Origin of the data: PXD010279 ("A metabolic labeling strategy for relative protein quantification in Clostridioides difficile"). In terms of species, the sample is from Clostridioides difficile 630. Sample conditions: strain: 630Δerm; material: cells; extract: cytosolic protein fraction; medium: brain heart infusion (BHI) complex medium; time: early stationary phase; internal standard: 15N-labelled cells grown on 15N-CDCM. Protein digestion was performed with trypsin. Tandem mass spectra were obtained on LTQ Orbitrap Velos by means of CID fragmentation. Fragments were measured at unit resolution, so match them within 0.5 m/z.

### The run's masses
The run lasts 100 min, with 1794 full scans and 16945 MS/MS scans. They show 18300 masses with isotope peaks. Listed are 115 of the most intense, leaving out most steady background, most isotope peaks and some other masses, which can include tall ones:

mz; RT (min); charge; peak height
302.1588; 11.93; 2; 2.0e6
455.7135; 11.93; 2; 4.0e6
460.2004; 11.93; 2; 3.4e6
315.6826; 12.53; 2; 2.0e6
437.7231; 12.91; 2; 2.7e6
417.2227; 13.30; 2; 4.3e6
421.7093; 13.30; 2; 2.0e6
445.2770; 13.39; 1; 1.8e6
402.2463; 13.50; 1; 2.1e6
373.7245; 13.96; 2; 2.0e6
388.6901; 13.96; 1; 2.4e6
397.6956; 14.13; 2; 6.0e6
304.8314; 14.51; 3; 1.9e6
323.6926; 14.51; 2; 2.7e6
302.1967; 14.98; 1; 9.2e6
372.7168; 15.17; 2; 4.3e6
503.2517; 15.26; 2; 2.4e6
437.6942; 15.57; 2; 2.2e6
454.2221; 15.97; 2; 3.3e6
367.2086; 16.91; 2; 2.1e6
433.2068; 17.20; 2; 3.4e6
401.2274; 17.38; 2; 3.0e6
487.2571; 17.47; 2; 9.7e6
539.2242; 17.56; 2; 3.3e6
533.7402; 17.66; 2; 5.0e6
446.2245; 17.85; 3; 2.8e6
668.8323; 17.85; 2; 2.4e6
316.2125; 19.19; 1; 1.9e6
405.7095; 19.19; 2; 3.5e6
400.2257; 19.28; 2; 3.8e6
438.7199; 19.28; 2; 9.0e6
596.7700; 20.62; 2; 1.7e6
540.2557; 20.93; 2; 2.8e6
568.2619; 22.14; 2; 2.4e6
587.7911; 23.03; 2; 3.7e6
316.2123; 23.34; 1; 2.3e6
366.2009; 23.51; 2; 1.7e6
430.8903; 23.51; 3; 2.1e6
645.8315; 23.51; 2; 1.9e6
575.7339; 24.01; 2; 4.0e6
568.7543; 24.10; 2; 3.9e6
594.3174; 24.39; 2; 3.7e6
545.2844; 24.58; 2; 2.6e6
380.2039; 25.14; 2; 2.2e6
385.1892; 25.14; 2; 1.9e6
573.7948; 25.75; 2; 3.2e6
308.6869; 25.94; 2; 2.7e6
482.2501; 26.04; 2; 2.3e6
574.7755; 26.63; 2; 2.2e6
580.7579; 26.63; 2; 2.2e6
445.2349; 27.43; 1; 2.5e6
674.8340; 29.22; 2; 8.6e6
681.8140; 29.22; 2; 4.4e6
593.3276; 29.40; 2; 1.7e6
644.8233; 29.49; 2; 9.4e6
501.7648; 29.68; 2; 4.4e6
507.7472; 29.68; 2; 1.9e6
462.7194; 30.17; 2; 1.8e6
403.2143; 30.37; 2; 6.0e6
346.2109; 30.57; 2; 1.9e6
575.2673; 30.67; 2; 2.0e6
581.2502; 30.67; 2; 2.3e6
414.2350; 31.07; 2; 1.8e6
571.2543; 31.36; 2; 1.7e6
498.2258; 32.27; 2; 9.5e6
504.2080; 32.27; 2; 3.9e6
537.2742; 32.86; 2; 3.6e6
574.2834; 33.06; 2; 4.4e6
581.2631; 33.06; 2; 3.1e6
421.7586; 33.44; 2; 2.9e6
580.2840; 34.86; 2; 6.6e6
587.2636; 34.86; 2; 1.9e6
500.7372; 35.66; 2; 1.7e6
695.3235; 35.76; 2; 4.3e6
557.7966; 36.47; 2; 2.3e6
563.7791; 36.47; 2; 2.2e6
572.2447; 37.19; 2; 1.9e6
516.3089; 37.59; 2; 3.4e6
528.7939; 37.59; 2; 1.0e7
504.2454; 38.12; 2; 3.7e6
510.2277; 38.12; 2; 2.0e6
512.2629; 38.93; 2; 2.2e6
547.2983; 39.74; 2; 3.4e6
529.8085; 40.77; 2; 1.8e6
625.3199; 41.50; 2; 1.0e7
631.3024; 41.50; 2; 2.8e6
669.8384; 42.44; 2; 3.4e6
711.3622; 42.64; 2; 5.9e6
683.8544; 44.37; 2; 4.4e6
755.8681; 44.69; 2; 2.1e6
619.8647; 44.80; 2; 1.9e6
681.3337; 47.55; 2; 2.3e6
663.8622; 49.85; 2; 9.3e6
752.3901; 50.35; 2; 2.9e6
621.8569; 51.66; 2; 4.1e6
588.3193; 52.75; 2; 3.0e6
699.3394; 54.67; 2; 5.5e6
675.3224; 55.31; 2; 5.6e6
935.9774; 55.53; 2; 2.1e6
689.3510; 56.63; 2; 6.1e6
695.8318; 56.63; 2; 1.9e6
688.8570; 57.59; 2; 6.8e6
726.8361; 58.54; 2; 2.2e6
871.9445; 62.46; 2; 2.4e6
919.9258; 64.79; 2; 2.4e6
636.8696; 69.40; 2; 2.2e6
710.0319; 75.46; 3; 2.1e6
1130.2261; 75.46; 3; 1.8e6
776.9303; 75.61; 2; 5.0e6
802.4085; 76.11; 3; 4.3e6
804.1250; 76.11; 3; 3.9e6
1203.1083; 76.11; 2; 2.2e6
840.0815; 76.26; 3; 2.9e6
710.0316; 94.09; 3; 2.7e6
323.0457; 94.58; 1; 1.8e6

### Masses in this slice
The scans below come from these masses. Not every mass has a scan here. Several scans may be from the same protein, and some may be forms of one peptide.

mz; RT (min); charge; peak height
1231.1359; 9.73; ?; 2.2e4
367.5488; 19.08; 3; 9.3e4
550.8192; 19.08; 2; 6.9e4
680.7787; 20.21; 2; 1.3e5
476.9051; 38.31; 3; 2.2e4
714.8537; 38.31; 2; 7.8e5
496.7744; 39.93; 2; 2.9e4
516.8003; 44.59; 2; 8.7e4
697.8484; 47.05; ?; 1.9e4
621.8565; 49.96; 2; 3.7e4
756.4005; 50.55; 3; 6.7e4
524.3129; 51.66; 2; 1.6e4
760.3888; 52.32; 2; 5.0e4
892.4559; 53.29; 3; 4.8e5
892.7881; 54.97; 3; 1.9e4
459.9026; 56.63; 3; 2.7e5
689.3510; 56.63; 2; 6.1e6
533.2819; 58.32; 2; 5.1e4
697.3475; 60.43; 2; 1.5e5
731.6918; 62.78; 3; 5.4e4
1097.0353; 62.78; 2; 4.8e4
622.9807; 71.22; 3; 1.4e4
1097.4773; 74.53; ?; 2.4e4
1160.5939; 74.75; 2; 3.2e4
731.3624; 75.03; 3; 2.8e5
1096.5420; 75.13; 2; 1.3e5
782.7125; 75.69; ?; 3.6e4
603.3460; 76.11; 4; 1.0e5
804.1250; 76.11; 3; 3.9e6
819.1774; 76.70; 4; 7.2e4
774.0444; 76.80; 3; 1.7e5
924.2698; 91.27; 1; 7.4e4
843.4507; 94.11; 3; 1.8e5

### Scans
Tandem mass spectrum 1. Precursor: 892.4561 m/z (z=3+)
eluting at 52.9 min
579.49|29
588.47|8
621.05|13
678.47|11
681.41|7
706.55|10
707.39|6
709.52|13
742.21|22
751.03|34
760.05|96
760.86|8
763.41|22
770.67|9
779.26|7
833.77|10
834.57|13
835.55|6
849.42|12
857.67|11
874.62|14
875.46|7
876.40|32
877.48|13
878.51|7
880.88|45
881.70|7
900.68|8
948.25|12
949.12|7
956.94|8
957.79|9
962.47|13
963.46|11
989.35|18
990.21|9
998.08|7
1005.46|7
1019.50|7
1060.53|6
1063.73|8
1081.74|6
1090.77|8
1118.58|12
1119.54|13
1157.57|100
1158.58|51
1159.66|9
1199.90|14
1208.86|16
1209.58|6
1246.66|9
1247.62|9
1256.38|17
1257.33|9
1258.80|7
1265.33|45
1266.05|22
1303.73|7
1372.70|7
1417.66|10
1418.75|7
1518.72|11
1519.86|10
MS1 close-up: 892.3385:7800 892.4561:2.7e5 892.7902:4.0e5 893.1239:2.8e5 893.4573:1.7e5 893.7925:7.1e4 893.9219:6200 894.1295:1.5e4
Labelled peaks: 579.49 y11 2+ or b13-H2O 2+; 588.47 b13 2+; 681.41 b7; 709.52 b16 2+; 751.03 y15 2+; 760.05 b17 2+; 763.41 y7; 849.42 b9; 876.40 y8; 877.48 y8 13C; 900.68 b20 2+; 956.94 b21 2+; 962.47 b10; 998.08 y21 2+; 1005.46 b22-H2O 2+; 1019.50 b11; 1060.53 y10; 1081.74 y23-H2O 2+; 1090.77 y23 2+; 1118.58 b12; 1157.57 y11; 1158.58 y11 13C; 1208.86 b26 2+; 1246.66 b14; 1265.33 b27 2+; 1303.73 b15; 1372.70 y13; 1417.66 b16; 1418.75 b16 13C; 1518.72 b17; 1519.86 b17 13C
Sequence: SAYSSGKPAIGVGAGNTPAIIDDSADIK (very strong, 99%)
From: Aldehyde-alcohol dehydrogenase (adhE_1, A0AB74Q8D4)

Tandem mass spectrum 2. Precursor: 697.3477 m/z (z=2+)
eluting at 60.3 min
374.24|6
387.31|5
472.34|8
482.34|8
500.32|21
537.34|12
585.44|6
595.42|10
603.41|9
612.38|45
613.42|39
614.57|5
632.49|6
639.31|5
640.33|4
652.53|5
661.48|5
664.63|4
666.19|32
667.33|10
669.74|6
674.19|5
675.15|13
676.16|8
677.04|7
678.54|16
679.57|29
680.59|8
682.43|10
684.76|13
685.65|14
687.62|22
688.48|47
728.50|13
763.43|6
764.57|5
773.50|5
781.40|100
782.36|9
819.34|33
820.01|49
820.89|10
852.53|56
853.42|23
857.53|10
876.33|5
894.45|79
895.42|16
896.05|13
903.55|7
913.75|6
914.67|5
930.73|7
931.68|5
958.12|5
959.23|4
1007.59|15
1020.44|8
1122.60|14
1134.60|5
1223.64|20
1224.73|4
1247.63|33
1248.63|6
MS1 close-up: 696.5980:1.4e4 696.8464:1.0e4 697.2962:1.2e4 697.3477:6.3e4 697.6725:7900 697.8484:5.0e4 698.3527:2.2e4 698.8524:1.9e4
Labelled peaks: 374.24 y3; 387.31 b4; 472.34 a5; 482.34 b5-H2O; 500.32 b5; 537.34 y4; 585.44 a6; 595.42 b6-H2O; 603.41 y10-H2O 2+; 612.38 y10 2+; 666.19 y5; 667.33 y5 13C; 688.48 precursor-H2O 2+; 728.50 b7; 763.43 y6-H2O; 781.40 y6; 782.36 y6 13C; 857.53 b8; 894.45 y7; 895.42 y7 13C; 1007.59 y8; 1020.44 b9; 1122.60 y9; 1134.60 b10; 1223.64 y10; 1224.73 y10 13C; 1247.63 b11; 1248.63 b11 13C
Sequence: AVTDLLDEM[Dioxidation]NIK (strong, 90%)
From: Aldehyde-alcohol dehydrogenase (adhE_1, A0AB74Q8D4)

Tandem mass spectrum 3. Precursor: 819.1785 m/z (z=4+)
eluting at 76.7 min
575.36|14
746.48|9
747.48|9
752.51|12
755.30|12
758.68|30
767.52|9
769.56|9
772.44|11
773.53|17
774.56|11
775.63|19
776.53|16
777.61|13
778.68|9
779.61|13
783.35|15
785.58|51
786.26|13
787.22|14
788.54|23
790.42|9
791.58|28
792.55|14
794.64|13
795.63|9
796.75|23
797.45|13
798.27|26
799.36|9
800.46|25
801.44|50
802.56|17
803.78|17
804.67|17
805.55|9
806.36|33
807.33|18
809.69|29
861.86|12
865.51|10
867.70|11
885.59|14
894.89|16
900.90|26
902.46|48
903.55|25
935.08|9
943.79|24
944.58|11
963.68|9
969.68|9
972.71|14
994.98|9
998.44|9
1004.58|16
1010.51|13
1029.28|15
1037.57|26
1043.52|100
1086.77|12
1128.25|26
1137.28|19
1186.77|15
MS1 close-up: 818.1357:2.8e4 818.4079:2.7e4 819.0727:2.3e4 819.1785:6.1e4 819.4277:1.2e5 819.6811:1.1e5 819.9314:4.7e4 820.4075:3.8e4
Labelled peaks: 575.36 y5; 788.54 y7; 902.46 y8; 903.55 y8 13C; 972.71 b17 2+ or b26 3+; 1029.28 b18 2+; 1043.52 b28 3+; 1086.77 b19 2+; 1137.28 b20 2+; 1186.77 b21 2+
Sequence: EQVIIENKKENEVM[Oxidation]SVGLDTVNNVESLVK (very strong, 99%)
From: Aldehyde-alcohol dehydrogenase (adhE_1, A0AB74Q8D4)

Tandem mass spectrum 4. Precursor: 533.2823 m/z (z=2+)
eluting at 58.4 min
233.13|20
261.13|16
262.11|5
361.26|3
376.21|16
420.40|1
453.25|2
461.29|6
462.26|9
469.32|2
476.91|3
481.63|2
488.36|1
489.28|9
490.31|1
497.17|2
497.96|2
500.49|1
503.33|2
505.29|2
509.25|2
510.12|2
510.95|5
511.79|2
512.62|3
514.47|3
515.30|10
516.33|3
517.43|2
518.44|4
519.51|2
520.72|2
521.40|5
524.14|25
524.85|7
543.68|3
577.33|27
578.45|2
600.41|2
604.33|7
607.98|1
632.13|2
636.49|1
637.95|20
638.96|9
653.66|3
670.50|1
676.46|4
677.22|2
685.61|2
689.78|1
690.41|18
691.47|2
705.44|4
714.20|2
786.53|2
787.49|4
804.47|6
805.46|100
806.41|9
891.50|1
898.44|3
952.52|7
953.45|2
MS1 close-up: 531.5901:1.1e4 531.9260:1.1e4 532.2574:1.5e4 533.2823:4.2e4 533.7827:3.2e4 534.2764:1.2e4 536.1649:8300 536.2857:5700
Labelled peaks: 233.13 a2; 261.13 b2; 361.26 y3; 376.21 b3; 461.29 a4; 462.26 y4; 476.91 y8 2+; 489.28 b4; 490.31 b4 13C; 524.14 precursor-H2O 2+; 577.33 y5; 578.45 y5 13C; 604.33 b5; 690.41 y6; 691.47 y6 13C; 705.44 b6; 804.47 b7; 805.46 y7; 806.41 y7 13C; 952.52 y8; 953.45 y8 13C
Sequence: LFDLDTVSR (very strong, 99%)
From: Anaerobic dehydrogenase (CD630_21790, Q185W8)

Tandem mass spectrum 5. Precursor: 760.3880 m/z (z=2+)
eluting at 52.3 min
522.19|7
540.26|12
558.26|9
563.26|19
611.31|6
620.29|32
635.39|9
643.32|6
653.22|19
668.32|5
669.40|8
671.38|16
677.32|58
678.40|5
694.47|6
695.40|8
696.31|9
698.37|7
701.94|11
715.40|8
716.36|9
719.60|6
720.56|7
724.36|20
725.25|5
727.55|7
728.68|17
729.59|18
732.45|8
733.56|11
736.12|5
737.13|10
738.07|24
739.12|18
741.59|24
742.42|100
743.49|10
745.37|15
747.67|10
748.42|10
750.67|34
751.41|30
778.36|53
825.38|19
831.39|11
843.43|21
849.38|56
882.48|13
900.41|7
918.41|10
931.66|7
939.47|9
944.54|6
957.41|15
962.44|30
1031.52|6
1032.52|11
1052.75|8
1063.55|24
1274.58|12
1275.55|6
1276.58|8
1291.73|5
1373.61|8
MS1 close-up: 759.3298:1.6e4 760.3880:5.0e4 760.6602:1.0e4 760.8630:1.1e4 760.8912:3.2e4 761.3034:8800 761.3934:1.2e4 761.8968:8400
Labelled peaks: 540.26 b5-H2O; 558.26 b5; 563.26 y5; 620.29 y6; 643.32 a6; 671.38 b6; 677.32 y7; 678.40 y7 13C; 724.36 b7-H2O; 725.25 b7-H2O 13C; 742.42 b7; 743.49 b7 13C; 751.41 precursor-H2O 2+; 778.36 y8; 825.38 b8-H2O; 831.39 y9-H2O; 843.43 b8; 849.38 y9; 882.48 b9-H2O; 900.41 b9; 939.47 b10-H2O; 944.54 y10-H2O; 957.41 b10; 962.44 y10; 1063.55 y11; 1274.58 b13; 1275.55 b13 13C; 1291.73 y13; 1373.61 b14
Sequence: EVDLTLATGGPGM[Dioxidation]VK (strong, 85%); none of these (very weak, 15%)
From: Aldehyde-alcohol dehydrogenase (adhE_1, A0AB74Q8D4)

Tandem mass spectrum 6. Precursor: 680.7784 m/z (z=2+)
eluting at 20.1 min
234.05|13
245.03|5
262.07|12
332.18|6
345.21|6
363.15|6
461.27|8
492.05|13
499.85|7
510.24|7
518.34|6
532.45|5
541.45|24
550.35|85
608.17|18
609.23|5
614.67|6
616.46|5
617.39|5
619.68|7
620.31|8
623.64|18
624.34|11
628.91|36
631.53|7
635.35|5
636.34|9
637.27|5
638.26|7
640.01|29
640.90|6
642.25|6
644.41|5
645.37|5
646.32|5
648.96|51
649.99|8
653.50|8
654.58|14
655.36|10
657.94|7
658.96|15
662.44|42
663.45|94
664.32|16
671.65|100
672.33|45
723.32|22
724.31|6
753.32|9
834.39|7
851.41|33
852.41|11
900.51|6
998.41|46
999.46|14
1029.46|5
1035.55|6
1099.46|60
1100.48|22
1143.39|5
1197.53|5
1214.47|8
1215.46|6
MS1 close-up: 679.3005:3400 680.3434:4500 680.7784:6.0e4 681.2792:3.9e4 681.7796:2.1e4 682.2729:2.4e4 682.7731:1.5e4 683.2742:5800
Labelled peaks: 234.05 a2; 245.03 b2-NH3; 262.07 b2; 332.18 y3; 345.21 b3-H2O; 363.15 b3; 461.27 y4; 499.85 y8 2+; 510.24 b4; 541.45 y9-H2O 2+; 550.35 y9 2+; 608.17 y5; 609.23 y5 13C; 620.31 b5-H2O; 623.64 y10 2+; 638.26 b5; 671.65 precursor-H2O 2+; 723.32 y6; 724.31 y6 13C; 753.32 b6; 834.39 y7-NH3; 851.41 y7; 852.41 y7 13C; 998.41 y8; 999.46 y8 13C; 1029.46 b8; 1099.46 y9; 1100.48 y9 13C; 1143.39 b9; 1197.53 b10-NH3; 1214.47 b10; 1215.46 b10 13C
Sequence: NFTM[Oxidation]QDM[Oxidation]ENAK (very strong, 99%)
From: Anaerobic dehydrogenase (CD630_21790, Q185W8)

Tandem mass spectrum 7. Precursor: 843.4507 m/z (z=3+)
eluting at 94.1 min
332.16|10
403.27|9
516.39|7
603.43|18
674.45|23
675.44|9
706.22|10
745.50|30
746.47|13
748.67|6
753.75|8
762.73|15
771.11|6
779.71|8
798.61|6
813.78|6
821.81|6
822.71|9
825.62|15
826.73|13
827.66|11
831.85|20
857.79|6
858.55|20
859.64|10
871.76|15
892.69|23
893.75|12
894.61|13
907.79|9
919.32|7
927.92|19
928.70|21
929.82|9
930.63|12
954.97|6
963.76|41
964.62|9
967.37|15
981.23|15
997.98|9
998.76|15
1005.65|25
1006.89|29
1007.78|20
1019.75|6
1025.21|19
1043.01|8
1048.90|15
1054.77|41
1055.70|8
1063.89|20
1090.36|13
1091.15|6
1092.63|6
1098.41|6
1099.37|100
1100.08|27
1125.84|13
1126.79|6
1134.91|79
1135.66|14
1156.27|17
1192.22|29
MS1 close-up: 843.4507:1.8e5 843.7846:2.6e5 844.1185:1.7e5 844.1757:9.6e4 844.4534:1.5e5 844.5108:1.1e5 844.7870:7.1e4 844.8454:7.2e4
Labelled peaks: 332.16 y3 or b3; 403.27 y4; 516.39 y5; 603.43 y6; 674.45 y7; 675.44 y7 13C; 706.22 b12 2+; 745.50 y8; 746.47 y8 13C; 762.73 b13 2+; 858.55 y9; 892.69 b15 2+; 927.92 b16 2+; 963.76 b17 2+; 967.37 y18 2+; 1005.65 y10; 1048.90 y19 2+; 1054.77 b19-H2O 2+; 1063.89 b19 2+; 1090.36 b20-H2O 2+ or y20-H2O 2+; 1099.37 y20 2+ or b20 2+; 1125.84 b21-H2O 2+ or y21-H2O 2+; 1134.91 y21 2+ or b21 2+
Sequence: IFATYSQEQVDKIFLAASLAANK (very strong, 99%)
From: Aldehyde-alcohol dehydrogenase (adhE_1, A0AB74Q8D4)

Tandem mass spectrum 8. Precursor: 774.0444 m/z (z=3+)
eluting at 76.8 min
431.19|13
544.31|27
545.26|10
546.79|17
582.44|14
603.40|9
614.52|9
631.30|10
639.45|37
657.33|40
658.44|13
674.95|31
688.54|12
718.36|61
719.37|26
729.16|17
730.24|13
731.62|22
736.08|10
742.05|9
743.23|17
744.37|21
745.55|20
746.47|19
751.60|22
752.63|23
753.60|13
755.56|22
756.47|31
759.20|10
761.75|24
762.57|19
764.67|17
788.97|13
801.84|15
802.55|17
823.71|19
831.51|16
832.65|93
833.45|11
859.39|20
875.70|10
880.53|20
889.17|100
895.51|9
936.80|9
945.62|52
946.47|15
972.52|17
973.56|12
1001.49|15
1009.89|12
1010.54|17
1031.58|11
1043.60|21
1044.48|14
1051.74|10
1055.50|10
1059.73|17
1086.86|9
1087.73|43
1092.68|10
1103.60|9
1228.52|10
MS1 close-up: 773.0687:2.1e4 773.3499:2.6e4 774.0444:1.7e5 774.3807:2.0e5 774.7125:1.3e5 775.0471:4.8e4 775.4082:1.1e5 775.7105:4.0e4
Labelled peaks: 431.19 b4; 544.31 b5; 545.26 b5 13C; 546.79 y9 2+; 582.44 y10 2+; 603.40 y5; 639.45 y11 2+; 657.33 b6; 658.44 b6 13C; 674.95 y12 2+; 688.54 b13 2+; 718.36 y6; 719.37 y6 13C; 731.62 y13 2+; 744.37 b7; 788.97 y14 2+; 801.84 b15 2+; 831.51 y7; 832.65 y15 2+; 859.39 b8 or b16 2+; 889.17 y16 2+; 945.62 y17 2+ or y8; 972.52 b9; 973.56 b9 13C; 1043.60 b10; 1044.48 b10 13C; 1059.73 y19 2+; 1087.73 b20 2+; 1092.68 y9
Sequence: SDVEILSDLANAM[Oxidation]NIDDDLLK (very strong, 99%)
From: Anaerobic dehydrogenase (CD630_21790, Q185W8)

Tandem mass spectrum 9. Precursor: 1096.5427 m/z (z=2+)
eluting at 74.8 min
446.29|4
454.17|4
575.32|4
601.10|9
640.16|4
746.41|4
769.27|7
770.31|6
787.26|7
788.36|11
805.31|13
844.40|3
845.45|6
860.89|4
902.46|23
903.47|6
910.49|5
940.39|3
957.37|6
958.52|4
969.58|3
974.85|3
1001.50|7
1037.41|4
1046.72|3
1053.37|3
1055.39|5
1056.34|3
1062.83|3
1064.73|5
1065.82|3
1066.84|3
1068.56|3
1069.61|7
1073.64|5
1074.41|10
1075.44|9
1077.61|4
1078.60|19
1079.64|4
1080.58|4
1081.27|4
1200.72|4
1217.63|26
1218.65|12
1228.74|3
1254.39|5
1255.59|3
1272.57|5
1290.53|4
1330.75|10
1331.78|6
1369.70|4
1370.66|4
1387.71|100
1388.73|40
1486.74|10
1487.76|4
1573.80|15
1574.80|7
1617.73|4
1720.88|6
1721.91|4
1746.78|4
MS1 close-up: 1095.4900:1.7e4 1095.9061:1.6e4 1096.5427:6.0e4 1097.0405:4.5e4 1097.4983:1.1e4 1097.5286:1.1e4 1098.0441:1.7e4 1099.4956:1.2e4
Labelled peaks: 446.29 y4; 454.17 b4-H2O; 575.32 y5; 601.10 b5-H2O; 787.26 b7-H2O; 788.36 y7 or b7-NH3; 805.31 b7; 844.40 b8-H2O; 845.45 b8-NH3; 860.89 y16 2+; 902.46 y8; 903.47 y8 13C; 910.49 y17 2+; 957.37 b9-H2O; 1001.50 y9; 1217.63 y11; 1218.65 y11 13C; 1272.57 b12-H2O; 1290.53 b12; 1330.75 y12; 1331.78 y12 13C; 1369.70 y13-H2O; 1370.66 y13-NH3; 1387.71 y13; 1388.73 y13 13C; 1486.74 y14; 1487.76 y14 13C; 1573.80 y15; 1574.80 y15 13C; 1617.73 b15; 1720.88 y16; 1721.91 y16 13C; 1746.78 b16
Sequence: ENEVM[Oxidation]SVGLDTVNNVESLVK (very strong, 99%)
From: Aldehyde-alcohol dehydrogenase (adhE_1, A0AB74Q8D4)

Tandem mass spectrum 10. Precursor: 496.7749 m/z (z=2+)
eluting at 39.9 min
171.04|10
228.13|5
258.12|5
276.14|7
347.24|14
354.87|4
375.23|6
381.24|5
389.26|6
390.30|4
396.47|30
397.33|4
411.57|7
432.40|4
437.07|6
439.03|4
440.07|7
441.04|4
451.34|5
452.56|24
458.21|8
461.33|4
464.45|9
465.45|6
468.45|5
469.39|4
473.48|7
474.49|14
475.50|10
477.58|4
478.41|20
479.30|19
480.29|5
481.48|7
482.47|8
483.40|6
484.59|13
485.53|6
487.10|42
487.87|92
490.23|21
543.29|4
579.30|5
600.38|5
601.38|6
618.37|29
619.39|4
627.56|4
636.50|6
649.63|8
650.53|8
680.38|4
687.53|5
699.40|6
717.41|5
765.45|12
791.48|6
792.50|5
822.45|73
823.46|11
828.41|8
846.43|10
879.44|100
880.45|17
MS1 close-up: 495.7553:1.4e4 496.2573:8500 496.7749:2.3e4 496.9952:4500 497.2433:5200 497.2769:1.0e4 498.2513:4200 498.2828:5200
Labelled peaks: 171.04 b2; 228.13 b3; 258.12 y2-H2O; 276.14 y2; 347.24 a4; 375.23 b4; 389.26 y3; 487.87 precursor-H2O 2+; 490.23 y4; 600.38 y5-H2O; 601.38 y5-NH3; 618.37 y5; 619.39 y5 13C; 699.40 b7-H2O; 717.41 b7; 765.45 y6; 822.45 y7; 823.46 y7 13C; 828.41 b8-H2O; 846.43 b8; 879.44 y8; 880.45 y8 13C
Sequence: IGGFQTLEK (very strong, 99%)
From: Anaerobic dehydrogenase (CD630_21790, Q185W8)

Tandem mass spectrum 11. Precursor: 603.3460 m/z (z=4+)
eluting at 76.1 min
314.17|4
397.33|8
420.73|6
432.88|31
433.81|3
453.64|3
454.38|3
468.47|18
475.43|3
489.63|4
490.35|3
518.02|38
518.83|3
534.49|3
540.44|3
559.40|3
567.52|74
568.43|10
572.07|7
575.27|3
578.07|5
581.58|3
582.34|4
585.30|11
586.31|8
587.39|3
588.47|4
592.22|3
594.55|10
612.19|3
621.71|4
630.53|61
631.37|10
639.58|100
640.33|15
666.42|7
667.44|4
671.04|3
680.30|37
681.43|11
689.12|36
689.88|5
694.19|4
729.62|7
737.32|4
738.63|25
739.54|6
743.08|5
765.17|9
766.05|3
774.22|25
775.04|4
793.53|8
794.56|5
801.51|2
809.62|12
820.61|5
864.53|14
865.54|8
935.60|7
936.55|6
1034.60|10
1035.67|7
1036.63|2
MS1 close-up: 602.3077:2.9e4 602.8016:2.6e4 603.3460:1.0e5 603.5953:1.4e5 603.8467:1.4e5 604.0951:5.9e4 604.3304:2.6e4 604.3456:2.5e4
Labelled peaks: 314.17 b3; 432.88 y8 2+ or b9 2+; 468.47 b10 2+; 518.02 b11 2+; 567.52 b12 2+; 630.53 y12-H2O 2+; 639.58 y12 2+; 680.30 b7; 681.43 b7 13C; 689.12 y13 2+; 738.63 y14 2+; 765.17 b16-H2O 2+ or y15-H2O 2+; 774.22 y15 2+ or b16 2+; 793.53 b8; 794.56 b8 13C; 809.62 y16 2+; 864.53 y8 or b9; 935.60 b10; 1034.60 b11; 1035.67 b11 13C
Sequence: IAEPIGVIAAVVPTTNPTSTAIFK (very strong, 99%)
From: Aldehyde-alcohol dehydrogenase (adhE_1, A0AB74Q8D4)

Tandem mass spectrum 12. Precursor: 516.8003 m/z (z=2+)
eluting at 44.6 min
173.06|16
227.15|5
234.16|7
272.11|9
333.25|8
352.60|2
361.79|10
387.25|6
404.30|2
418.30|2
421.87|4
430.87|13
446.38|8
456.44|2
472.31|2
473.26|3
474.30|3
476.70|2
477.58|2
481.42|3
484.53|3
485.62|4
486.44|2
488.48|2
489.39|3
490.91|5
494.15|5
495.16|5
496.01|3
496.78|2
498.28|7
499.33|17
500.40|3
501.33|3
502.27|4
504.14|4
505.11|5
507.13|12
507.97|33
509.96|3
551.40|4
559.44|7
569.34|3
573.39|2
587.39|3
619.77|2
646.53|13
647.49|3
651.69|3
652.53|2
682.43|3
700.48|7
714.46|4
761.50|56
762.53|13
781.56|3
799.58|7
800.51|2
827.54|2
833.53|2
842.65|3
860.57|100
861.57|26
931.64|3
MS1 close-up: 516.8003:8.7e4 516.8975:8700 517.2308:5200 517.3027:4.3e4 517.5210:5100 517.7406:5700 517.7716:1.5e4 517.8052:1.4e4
Labelled peaks: 173.06 b2; 234.16 y2; 272.11 b3; 333.25 y3; 387.25 b4; 430.87 y8 2+; 446.38 y4; 474.30 b5; 507.97 precursor-H2O 2+; 559.44 y5; 569.34 b6-H2O; 587.39 b6; 646.53 y6; 647.49 y6 13C; 682.43 b7-H2O; 700.48 b7; 761.50 y7; 762.53 y7 13C; 781.56 b8-H2O; 799.58 b8; 800.51 b8 13C; 842.65 y8-H2O; 860.57 y8; 861.57 y8 13C; 931.64 y9
Sequence: TAVN[Deamidated]SILVSK (very strong, 99%)
From: Aldehyde-alcohol dehydrogenase (adhE_1, A0AB74Q8D4)

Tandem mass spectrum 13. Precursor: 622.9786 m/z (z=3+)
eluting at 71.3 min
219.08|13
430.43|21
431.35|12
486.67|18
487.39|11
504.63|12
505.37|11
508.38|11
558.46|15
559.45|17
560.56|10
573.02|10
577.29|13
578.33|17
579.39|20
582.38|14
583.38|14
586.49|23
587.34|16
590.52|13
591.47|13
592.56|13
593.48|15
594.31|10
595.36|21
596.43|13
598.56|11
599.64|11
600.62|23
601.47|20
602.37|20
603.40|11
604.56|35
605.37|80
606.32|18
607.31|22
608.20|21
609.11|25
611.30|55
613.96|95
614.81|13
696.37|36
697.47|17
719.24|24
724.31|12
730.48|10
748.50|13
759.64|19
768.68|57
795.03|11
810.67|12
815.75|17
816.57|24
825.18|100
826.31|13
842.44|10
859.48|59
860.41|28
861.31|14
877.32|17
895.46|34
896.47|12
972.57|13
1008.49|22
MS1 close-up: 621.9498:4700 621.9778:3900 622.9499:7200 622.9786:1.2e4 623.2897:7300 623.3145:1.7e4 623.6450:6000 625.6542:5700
Labelled peaks: 219.08 b2; 430.43 y7 2+; 486.67 y8 2+; 582.38 y5; 586.49 b10 2+; 611.30 y10 2+; 696.37 y6; 697.47 y6 13C; 730.48 b7-H2O; 748.50 b7; 768.68 y13 2+; 810.67 b14 2+; 825.18 y14 2+; 859.48 y7; 860.41 y7 13C; 895.46 b8; 896.47 b8 13C; 972.57 y8; 1008.49 b9
Sequence: AFIVTDTFLYNNGYTK (very strong, 99%)
From: Aldehyde-alcohol dehydrogenase (adhE_1, A0AB74Q8D4)

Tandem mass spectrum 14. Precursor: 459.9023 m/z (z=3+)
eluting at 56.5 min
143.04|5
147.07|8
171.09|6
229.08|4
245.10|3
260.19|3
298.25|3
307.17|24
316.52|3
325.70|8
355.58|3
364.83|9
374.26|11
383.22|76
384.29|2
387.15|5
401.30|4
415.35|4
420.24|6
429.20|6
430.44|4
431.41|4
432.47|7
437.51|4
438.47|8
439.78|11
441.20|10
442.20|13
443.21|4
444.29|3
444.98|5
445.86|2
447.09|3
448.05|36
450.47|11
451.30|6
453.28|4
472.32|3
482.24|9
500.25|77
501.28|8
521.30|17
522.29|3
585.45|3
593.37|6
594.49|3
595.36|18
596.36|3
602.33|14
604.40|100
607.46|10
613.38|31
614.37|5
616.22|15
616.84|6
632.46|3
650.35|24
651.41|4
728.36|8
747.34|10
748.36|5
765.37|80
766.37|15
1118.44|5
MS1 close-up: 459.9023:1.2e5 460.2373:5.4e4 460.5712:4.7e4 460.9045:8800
Relative to scan 2, the neutral mass is about 16.00 Da lighter. The peaks in common include that scan's b4, b5, b7 and y3. Moved by the same mass, divided by the ion's charge: that scan's b10 to 1118.44, y4 to 521.30, y5 to 650.35, y6 to 765.37, y10 2+ to 604.40.
Labelled peaks: 143.04 a2; 147.07 y1; 171.09 b2; 260.19 y2; 298.25 b6-H2O 2+; 307.17 b6 2+; 325.70 y5 2+; 364.83 b7 2+; 374.26 y3; 383.22 y6 2+; 387.15 b4; 420.24 b8-H2O 2+; 429.20 b8 2+; 439.78 y7 2+; 472.32 a5; 482.24 b5-H2O; 500.25 b5; 501.28 b5 13C; 521.30 y4; 522.29 y4 13C; 595.36 b6-H2O or y10-H2O 2+; 604.40 y10 2+; 607.46 b11-H2O 2+; 613.38 b6; 614.37 b6 13C; 616.22 b11 2+; 650.35 y5; 651.41 y5 13C; 728.36 b7; 747.34 y6-H2O; 765.37 y6; 766.37 y6 13C; 1118.44 b10
Sequence: AVTDLLDEM[Oxidation]NIK (very strong, 99%)
From: Aldehyde-alcohol dehydrogenase (adhE_1, A0AB74Q8D4)

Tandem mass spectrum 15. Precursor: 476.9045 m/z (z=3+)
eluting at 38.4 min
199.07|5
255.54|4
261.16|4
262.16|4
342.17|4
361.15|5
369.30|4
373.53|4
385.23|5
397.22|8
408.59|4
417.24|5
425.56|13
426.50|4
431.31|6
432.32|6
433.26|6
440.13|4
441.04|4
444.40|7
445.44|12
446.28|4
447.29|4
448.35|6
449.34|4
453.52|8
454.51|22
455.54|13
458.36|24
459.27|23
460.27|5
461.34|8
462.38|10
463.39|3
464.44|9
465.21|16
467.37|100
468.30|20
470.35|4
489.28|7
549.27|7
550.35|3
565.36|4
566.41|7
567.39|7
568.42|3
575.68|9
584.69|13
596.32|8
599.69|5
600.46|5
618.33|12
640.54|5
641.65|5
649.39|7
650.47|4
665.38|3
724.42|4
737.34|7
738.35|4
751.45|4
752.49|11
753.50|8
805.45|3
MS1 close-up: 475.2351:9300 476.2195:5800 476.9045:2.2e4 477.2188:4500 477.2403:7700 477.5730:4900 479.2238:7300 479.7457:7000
Labelled peaks: 261.16 b2; 361.15 y3; 417.24 y7 2+; 489.28 y4; 584.69 y10 2+ or b10 2+; 596.32 b5; 618.33 y5
Sequence: IFATYSQEQVDK (strong, 90%)
From: Aldehyde-alcohol dehydrogenase (adhE_1, A0AB74Q8D4)

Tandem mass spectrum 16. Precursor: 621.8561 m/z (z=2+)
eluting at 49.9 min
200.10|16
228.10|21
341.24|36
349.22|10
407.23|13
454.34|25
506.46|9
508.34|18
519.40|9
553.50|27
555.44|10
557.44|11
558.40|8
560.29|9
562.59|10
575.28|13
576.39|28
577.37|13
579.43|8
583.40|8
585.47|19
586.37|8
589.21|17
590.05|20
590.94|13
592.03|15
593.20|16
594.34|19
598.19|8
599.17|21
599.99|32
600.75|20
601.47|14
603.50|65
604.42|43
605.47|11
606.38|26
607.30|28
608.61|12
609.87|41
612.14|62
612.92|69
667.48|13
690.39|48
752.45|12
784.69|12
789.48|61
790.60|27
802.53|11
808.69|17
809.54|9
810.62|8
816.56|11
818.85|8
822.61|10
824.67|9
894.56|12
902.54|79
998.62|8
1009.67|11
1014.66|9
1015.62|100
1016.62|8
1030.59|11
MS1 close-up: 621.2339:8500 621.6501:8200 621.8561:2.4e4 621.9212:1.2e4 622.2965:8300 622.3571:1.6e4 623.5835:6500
Labelled peaks: 200.10 a2; 228.10 b2; 341.24 b3; 349.22 y3; 454.34 b4; 508.34 y10 2+; 519.40 y5; 553.50 b5; 576.39 y6; 577.37 y6 13C; 612.92 precursor-H2O 2+; 667.48 b6; 690.39 y7; 789.48 y8; 790.60 y8 13C; 894.56 b9; 902.54 y9; 998.62 y10-NH3; 1009.67 b10; 1015.62 y10; 1016.62 y10 13C
Sequence: NIILVNGGLN[Deamidated]SK (very strong, 98%)
From: Aldehyde-alcohol dehydrogenase (adhE_1, A0AB74Q8D4)

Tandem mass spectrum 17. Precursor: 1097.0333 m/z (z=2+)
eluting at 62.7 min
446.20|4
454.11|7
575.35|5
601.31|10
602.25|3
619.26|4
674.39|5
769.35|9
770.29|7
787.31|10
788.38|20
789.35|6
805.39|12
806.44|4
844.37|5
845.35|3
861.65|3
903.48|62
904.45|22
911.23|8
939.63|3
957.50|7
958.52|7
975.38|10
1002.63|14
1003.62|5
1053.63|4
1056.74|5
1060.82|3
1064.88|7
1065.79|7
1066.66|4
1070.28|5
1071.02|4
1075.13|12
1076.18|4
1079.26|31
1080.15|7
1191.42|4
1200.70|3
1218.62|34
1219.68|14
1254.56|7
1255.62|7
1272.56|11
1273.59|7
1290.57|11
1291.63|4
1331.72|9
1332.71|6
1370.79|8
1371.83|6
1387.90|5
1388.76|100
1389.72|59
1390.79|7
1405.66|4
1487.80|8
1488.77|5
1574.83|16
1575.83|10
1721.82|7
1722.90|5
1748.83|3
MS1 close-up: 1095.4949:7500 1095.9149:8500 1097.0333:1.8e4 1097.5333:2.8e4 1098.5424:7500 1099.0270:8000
Compared with scan 9, the neutral mass is about 0.98 Da heavier. The peaks in common include scan 9's b7, b12, y4 and y5.
Labelled peaks: 446.20 y4; 454.11 b4-H2O; 575.35 y5; 601.31 b5-H2O; 619.26 b5; 674.39 y6; 787.31 b7-H2O; 788.38 y7 or b7-NH3; 805.39 b7; 806.44 b7 13C; 844.37 b8-H2O; 861.65 y16 2+; 903.48 y8; 904.45 y8 13C; 957.50 b9-H2O; 958.52 b9-NH3; 975.38 b9; 1002.63 y9; 1003.62 y9 13C; 1191.42 b11; 1200.70 y11-H2O; 1218.62 y11; 1219.68 y11 13C; 1272.56 b12-H2O; 1290.57 b12; 1291.63 b12 13C; 1331.72 y12; 1332.71 y12 13C; 1370.79 y13-H2O; 1371.83 y13-H2O 13C; 1388.76 y13; 1389.72 y13 13C; 1405.66 b13; 1487.80 y14; 1488.77 y14 13C; 1574.83 y15; 1575.83 y15 13C; 1721.82 y16; 1722.90 y16 13C
Sequence: ENEVM[Oxidation]SVGLDTVN[Deamidated]NVESLVK (strong, 90%); ENEVM[Oxidation]SVGLDTVNN[Deamidated]VESLVK (very weak, 5%)
From: Aldehyde-alcohol dehydrogenase (adhE_1, A0AB74Q8D4)

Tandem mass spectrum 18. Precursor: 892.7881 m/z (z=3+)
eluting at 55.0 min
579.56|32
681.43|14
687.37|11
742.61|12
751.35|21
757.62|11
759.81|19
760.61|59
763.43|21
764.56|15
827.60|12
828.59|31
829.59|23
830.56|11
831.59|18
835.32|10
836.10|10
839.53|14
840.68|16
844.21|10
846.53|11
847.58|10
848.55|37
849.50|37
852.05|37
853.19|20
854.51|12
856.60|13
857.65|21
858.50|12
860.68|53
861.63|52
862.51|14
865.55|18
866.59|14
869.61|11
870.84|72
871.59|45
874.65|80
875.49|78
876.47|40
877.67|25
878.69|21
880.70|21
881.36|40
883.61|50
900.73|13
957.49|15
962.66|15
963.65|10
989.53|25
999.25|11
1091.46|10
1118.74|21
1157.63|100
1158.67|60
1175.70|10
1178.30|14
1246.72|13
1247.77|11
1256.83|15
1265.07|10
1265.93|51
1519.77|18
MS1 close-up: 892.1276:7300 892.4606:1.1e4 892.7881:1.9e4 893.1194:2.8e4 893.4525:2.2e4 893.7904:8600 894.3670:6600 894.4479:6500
Compared with scan 1, this peptide measures about 1.00 Da heavier. The peaks in common include that scan's b7, b9, b10, b12, b14, y7, y8 and y11.
Labelled peaks: 681.43 b7; 687.37 y13 2+; 760.61 b17 2+; 763.43 y7; 849.50 b9; 876.47 y8; 877.67 y8 13C; 957.49 b21 2+; 962.66 b10; 963.65 b10 13C; 989.53 y9; 1118.74 b12; 1157.63 y11; 1158.67 y11 13C; 1175.70 b13; 1178.30 y25 2+; 1246.72 b14; 1247.77 b14 13C; 1256.83 b27-H2O 2+; 1265.93 b27 2+; 1519.77 b17
Sequence: SAYSSGKPAIGVGAGN[Deamidated]TPAIIDDSADIK (moderate, 75%); SAYSSGKPAIGVGAGNTPAIIDDSADIK as its M+1 isotope (very weak, 15%)
From: Aldehyde-alcohol dehydrogenase (adhE_1, A0AB74Q8D4)

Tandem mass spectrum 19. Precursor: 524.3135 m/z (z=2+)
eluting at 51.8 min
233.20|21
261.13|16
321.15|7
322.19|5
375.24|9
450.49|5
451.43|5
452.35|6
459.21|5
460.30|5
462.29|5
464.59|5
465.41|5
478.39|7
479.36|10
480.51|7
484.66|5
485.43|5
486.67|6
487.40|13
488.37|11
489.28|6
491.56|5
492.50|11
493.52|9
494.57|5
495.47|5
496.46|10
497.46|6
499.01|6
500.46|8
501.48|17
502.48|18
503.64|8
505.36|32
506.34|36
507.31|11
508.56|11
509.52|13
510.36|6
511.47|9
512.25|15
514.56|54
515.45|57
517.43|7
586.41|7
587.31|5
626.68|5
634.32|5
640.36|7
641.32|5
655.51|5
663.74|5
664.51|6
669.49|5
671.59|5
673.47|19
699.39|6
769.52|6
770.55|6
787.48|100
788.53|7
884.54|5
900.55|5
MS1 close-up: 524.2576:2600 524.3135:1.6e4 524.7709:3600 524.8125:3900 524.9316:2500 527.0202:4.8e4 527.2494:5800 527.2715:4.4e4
Labelled peaks: 233.20 a2; 261.13 b2; 375.24 b3; 462.29 b4; 487.40 y4; 515.45 precursor-H2O 2+; 586.41 y5; 655.51 y6-H2O; 673.47 y6; 769.52 y7-H2O; 787.48 y7; 884.54 b8-NH3; 900.55 y8
Sequence: FLNSVNLIK (very strong, 99%)
From: Anaerobic dehydrogenase (CD630_21790, Q185W8)

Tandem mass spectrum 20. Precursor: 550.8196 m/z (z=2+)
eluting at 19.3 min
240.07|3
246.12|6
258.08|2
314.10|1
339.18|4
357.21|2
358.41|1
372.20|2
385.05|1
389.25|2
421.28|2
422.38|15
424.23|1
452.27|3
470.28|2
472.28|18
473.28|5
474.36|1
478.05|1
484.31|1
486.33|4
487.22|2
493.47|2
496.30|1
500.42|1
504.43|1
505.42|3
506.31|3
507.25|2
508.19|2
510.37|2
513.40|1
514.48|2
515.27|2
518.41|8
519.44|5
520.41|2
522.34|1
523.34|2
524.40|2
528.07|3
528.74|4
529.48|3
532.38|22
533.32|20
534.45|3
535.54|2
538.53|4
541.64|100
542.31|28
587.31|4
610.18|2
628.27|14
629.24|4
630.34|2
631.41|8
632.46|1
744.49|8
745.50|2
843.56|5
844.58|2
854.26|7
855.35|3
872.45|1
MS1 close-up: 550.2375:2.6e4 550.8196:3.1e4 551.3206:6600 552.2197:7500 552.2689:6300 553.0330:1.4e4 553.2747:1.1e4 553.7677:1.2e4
Labelled peaks: 240.07 b2-H2O; 339.18 b3-H2O; 372.20 y3-NH3; 422.38 y7 2+; 452.27 b4-H2O; 486.33 y8 2+; 518.41 y4; 541.64 precursor-H2O 2+; 631.41 y5; 632.46 y5 13C; 744.49 y6; 745.50 y6 13C; 843.56 y7; 844.58 y7 13C
Sequence: EQVIIENKK (very strong, 99%)
From: Aldehyde-alcohol dehydrogenase (adhE_1, A0AB74Q8D4)

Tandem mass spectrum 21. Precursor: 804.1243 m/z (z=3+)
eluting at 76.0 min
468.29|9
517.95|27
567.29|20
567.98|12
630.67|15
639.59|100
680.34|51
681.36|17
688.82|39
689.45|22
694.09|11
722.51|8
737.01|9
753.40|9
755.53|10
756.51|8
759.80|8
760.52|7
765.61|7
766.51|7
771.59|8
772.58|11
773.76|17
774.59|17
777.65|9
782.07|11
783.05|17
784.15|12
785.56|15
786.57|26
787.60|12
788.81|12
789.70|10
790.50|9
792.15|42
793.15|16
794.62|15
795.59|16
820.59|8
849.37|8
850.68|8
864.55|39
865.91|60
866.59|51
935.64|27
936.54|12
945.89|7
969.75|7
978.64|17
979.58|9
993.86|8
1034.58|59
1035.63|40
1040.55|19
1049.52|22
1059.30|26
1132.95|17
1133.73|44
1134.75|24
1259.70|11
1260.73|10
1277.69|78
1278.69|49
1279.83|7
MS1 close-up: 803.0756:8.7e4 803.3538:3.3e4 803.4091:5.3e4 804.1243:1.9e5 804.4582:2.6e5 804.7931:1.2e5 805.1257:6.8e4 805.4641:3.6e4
Same neutral mass as scan 11, in a different charge state and at about the same time. Recurring here: that scan's b7, b10, b11, b12 2+, y12 2+ and y13 2+.
Labelled peaks: 567.29 b12 2+; 639.59 y12 2+; 680.34 b7; 681.36 b7 13C; 688.82 y13 2+; 864.55 y8 or b9; 865.91 y17 2+; 935.64 b10; 936.54 b10 13C; 978.64 y9; 979.58 y9 13C; 1034.58 b11; 1035.63 b11 13C; 1059.30 b22 2+; 1132.95 b23 2+; 1133.73 b12; 1134.75 b12 13C; 1259.70 y12-H2O; 1260.73 y12-H2O 13C; 1277.69 y12; 1278.69 y12 13C
Sequence: IAEPIGVIAAVVPTTNPTSTAIFK (strong, 90%)
From: Aldehyde-alcohol dehydrogenase (adhE_1, A0AB74Q8D4)

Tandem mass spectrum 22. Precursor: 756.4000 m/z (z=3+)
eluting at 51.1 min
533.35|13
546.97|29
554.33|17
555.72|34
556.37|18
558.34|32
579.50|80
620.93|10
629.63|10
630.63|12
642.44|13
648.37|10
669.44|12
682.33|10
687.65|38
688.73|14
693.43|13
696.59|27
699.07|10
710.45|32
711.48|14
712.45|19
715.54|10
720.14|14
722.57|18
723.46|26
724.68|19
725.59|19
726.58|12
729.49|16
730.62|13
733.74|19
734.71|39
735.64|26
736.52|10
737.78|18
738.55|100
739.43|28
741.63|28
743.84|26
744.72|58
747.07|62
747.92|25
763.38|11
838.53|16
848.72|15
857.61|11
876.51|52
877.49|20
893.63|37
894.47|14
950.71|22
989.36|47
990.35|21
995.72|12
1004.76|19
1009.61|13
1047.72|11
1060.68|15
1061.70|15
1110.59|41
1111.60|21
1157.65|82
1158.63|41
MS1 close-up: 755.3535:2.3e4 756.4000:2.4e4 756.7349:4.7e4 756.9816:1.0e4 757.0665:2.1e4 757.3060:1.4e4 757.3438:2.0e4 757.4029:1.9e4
Against scan 1, the neutral mass is about 408.17 Da lighter. Shared peaks include that scan's y7, y8, y10 and y11. Shifted by that mass: scan 1's b10 to 554.33 (b6 here), b12 to 710.45 (b8 here), b14 to 838.53 (b10 here), b16 to 1009.61 (b12 here), b17 to 1110.59 (b13 here).
Labelled peaks: 533.35 y5; 554.33 b6; 555.72 b13 2+; 579.50 y11 2+; 648.37 y6; 693.43 b8-NH3; 696.59 b16 2+; 710.45 b8; 711.48 b8 13C; 715.54 y14 2+; 763.38 y7; 838.53 b10; 857.61 y18 2+; 876.51 y8; 1004.76 b22 2+; 1009.61 b12; 1060.68 y10; 1110.59 b13; 1111.60 b13 13C; 1157.65 y11; 1158.63 y11 13C
Sequence: SGKPAIGVGAGNTPAIIDDSADIK (very strong, 99%)
From: Aldehyde-alcohol dehydrogenase (adhE_1, A0AB74Q8D4)

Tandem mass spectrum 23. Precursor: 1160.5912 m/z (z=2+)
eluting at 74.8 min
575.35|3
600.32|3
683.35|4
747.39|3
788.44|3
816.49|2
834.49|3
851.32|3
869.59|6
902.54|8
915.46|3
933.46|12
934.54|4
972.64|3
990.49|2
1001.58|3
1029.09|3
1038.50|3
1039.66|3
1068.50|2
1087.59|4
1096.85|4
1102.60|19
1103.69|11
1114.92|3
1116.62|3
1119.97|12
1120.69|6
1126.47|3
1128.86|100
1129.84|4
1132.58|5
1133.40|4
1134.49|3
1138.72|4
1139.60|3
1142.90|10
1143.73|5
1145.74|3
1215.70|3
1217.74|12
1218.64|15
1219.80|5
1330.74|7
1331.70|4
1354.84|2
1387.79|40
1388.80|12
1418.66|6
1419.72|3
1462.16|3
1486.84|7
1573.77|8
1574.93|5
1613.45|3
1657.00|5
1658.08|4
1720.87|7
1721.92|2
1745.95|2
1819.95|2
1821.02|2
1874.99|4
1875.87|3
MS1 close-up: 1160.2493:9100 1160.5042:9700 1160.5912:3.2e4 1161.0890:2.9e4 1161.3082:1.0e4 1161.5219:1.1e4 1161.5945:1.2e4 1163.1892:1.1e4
Relative to scan 9, the neutral mass is about 128.10 Da heavier. Shared peaks include scan 9's y5, y8, y9, y11, y12, y13, y14 and y16. Shifted by that mass: that scan's b7 to 933.46 (b8 here), b12 to 1418.66 (b13 here), b15 to 1745.95 (b16 here), b16 to 1874.99 (b17 here).
Labelled peaks: 575.35 y5; 600.32 b5; 747.39 b6; 788.44 y7; 816.49 b7-H2O; 834.49 b7; 902.54 y8; 915.46 b8-H2O; 933.46 b8; 934.54 b8 13C; 990.49 b9; 1001.58 y9; 1102.60 y10; 1103.69 y10 13C; 1217.74 y11; 1218.64 b11; 1219.80 b11 13C; 1330.74 y12; 1331.70 y12 13C; 1387.79 y13; 1388.80 y13 13C; 1418.66 b13; 1419.72 b13 13C; 1486.84 y14; 1720.87 y16; 1721.92 y16 13C; 1745.95 b16; 1819.95 y17; 1821.02 y17 13C; 1874.99 b17; 1875.87 b17 13C
Sequence: KENEVM[Oxidation]SVGLDTVNNVESLVK (very strong, 99%)
From: Aldehyde-alcohol dehydrogenase (adhE_1, A0AB74Q8D4)

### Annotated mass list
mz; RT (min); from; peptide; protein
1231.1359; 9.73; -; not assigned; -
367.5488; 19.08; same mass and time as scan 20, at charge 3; EQVIIENKK; Aldehyde-alcohol dehydrogenase (A0AB74Q8D4)
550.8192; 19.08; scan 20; EQVIIENKK; Aldehyde-alcohol dehydrogenase (A0AB74Q8D4)
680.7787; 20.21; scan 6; NFTM[Oxidation]QDM[Oxidation]ENAK; Anaerobic dehydrogenase (Q185W8)
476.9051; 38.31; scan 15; IFATYSQEQVDK; Aldehyde-alcohol dehydrogenase (A0AB74Q8D4)
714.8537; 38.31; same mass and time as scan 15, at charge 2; IFATYSQEQVDK; Aldehyde-alcohol dehydrogenase (A0AB74Q8D4)
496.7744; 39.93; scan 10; IGGFQTLEK; Anaerobic dehydrogenase (Q185W8)
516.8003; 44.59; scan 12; TAVN[Deamidated]SILVSK; Aldehyde-alcohol dehydrogenase (A0AB74Q8D4)
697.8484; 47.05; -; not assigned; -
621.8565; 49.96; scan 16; NIILVNGGLN[Deamidated]SK; Aldehyde-alcohol dehydrogenase (A0AB74Q8D4)
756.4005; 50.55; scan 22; SGKPAIGVGAGNTPAIIDDSADIK; Aldehyde-alcohol dehydrogenase (A0AB74Q8D4)
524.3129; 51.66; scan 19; FLNSVNLIK; Anaerobic dehydrogenase (Q185W8)
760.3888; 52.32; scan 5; EVDLTLATGGPGM[Dioxidation]VK; Aldehyde-alcohol dehydrogenase (A0AB74Q8D4)
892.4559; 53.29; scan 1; SAYSSGKPAIGVGAGNTPAIIDDSADIK; Aldehyde-alcohol dehydrogenase (A0AB74Q8D4)
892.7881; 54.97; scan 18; SAYSSGKPAIGVGAGN[Deamidated]TPAIIDDSADIK (uncertain); Aldehyde-alcohol dehydrogenase (A0AB74Q8D4)
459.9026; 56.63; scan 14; AVTDLLDEM[Oxidation]NIK; Aldehyde-alcohol dehydrogenase (A0AB74Q8D4)
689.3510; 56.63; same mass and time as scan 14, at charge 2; AVTDLLDEM[Oxidation]NIK; Aldehyde-alcohol dehydrogenase (A0AB74Q8D4)
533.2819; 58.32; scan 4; LFDLDTVSR; Anaerobic dehydrogenase (Q185W8)
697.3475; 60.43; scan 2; AVTDLLDEM[Dioxidation]NIK; Aldehyde-alcohol dehydrogenase (A0AB74Q8D4)
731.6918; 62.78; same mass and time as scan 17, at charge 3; ENEVM[Oxidation]SVGLDTVN[Deamidated]NVESLVK (site uncertain); Aldehyde-alcohol dehydrogenase (A0AB74Q8D4)
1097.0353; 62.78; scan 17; ENEVM[Oxidation]SVGLDTVN[Deamidated]NVESLVK (site uncertain); Aldehyde-alcohol dehydrogenase (A0AB74Q8D4)
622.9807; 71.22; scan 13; AFIVTDTFLYNNGYTK; Aldehyde-alcohol dehydrogenase (A0AB74Q8D4)
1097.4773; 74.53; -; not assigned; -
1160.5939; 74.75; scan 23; KENEVM[Oxidation]SVGLDTVNNVESLVK; Aldehyde-alcohol dehydrogenase (A0AB74Q8D4)
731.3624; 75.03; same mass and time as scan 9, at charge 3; ENEVM[Oxidation]SVGLDTVNNVESLVK; Aldehyde-alcohol dehydrogenase (A0AB74Q8D4)
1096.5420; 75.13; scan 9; ENEVM[Oxidation]SVGLDTVNNVESLVK; Aldehyde-alcohol dehydrogenase (A0AB74Q8D4)
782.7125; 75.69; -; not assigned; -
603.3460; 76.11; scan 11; IAEPIGVIAAVVPTTNPTSTAIFK; Aldehyde-alcohol dehydrogenase (A0AB74Q8D4)
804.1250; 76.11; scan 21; IAEPIGVIAAVVPTTNPTSTAIFK; Aldehyde-alcohol dehydrogenase (A0AB74Q8D4)
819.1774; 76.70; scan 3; EQVIIENKKENEVM[Oxidation]SVGLDTVNNVESLVK; Aldehyde-alcohol dehydrogenase (A0AB74Q8D4)
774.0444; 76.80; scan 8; SDVEILSDLANAM[Oxidation]NIDDDLLK; Anaerobic dehydrogenase (Q185W8)
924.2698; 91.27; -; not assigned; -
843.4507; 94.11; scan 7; IFATYSQEQVDKIFLAASLAANK; Aldehyde-alcohol dehydrogenase (A0AB74Q8D4)

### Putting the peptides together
- Scans 1, 2, 3, 5, 7, 9, 11, 12, 13, 14, 15, 16, 17, 18, 20, 21, 22 and 23: 14 peptides of Aldehyde-alcohol dehydrogenase (adhE_1, A0AB74Q8D4). These scans cover residues 5-33, 44-66, 122-145, 206-258, 304-315 and 503-530 of its 884 residues.
- Scans 4, 6, 8, 10 and 19: 5 peptides of Anaerobic dehydrogenase (CD630_21790, Q185W8). These scans cover residues 187-197, 211-219, 291-299, 369-377 and 505-525 of its 725 residues.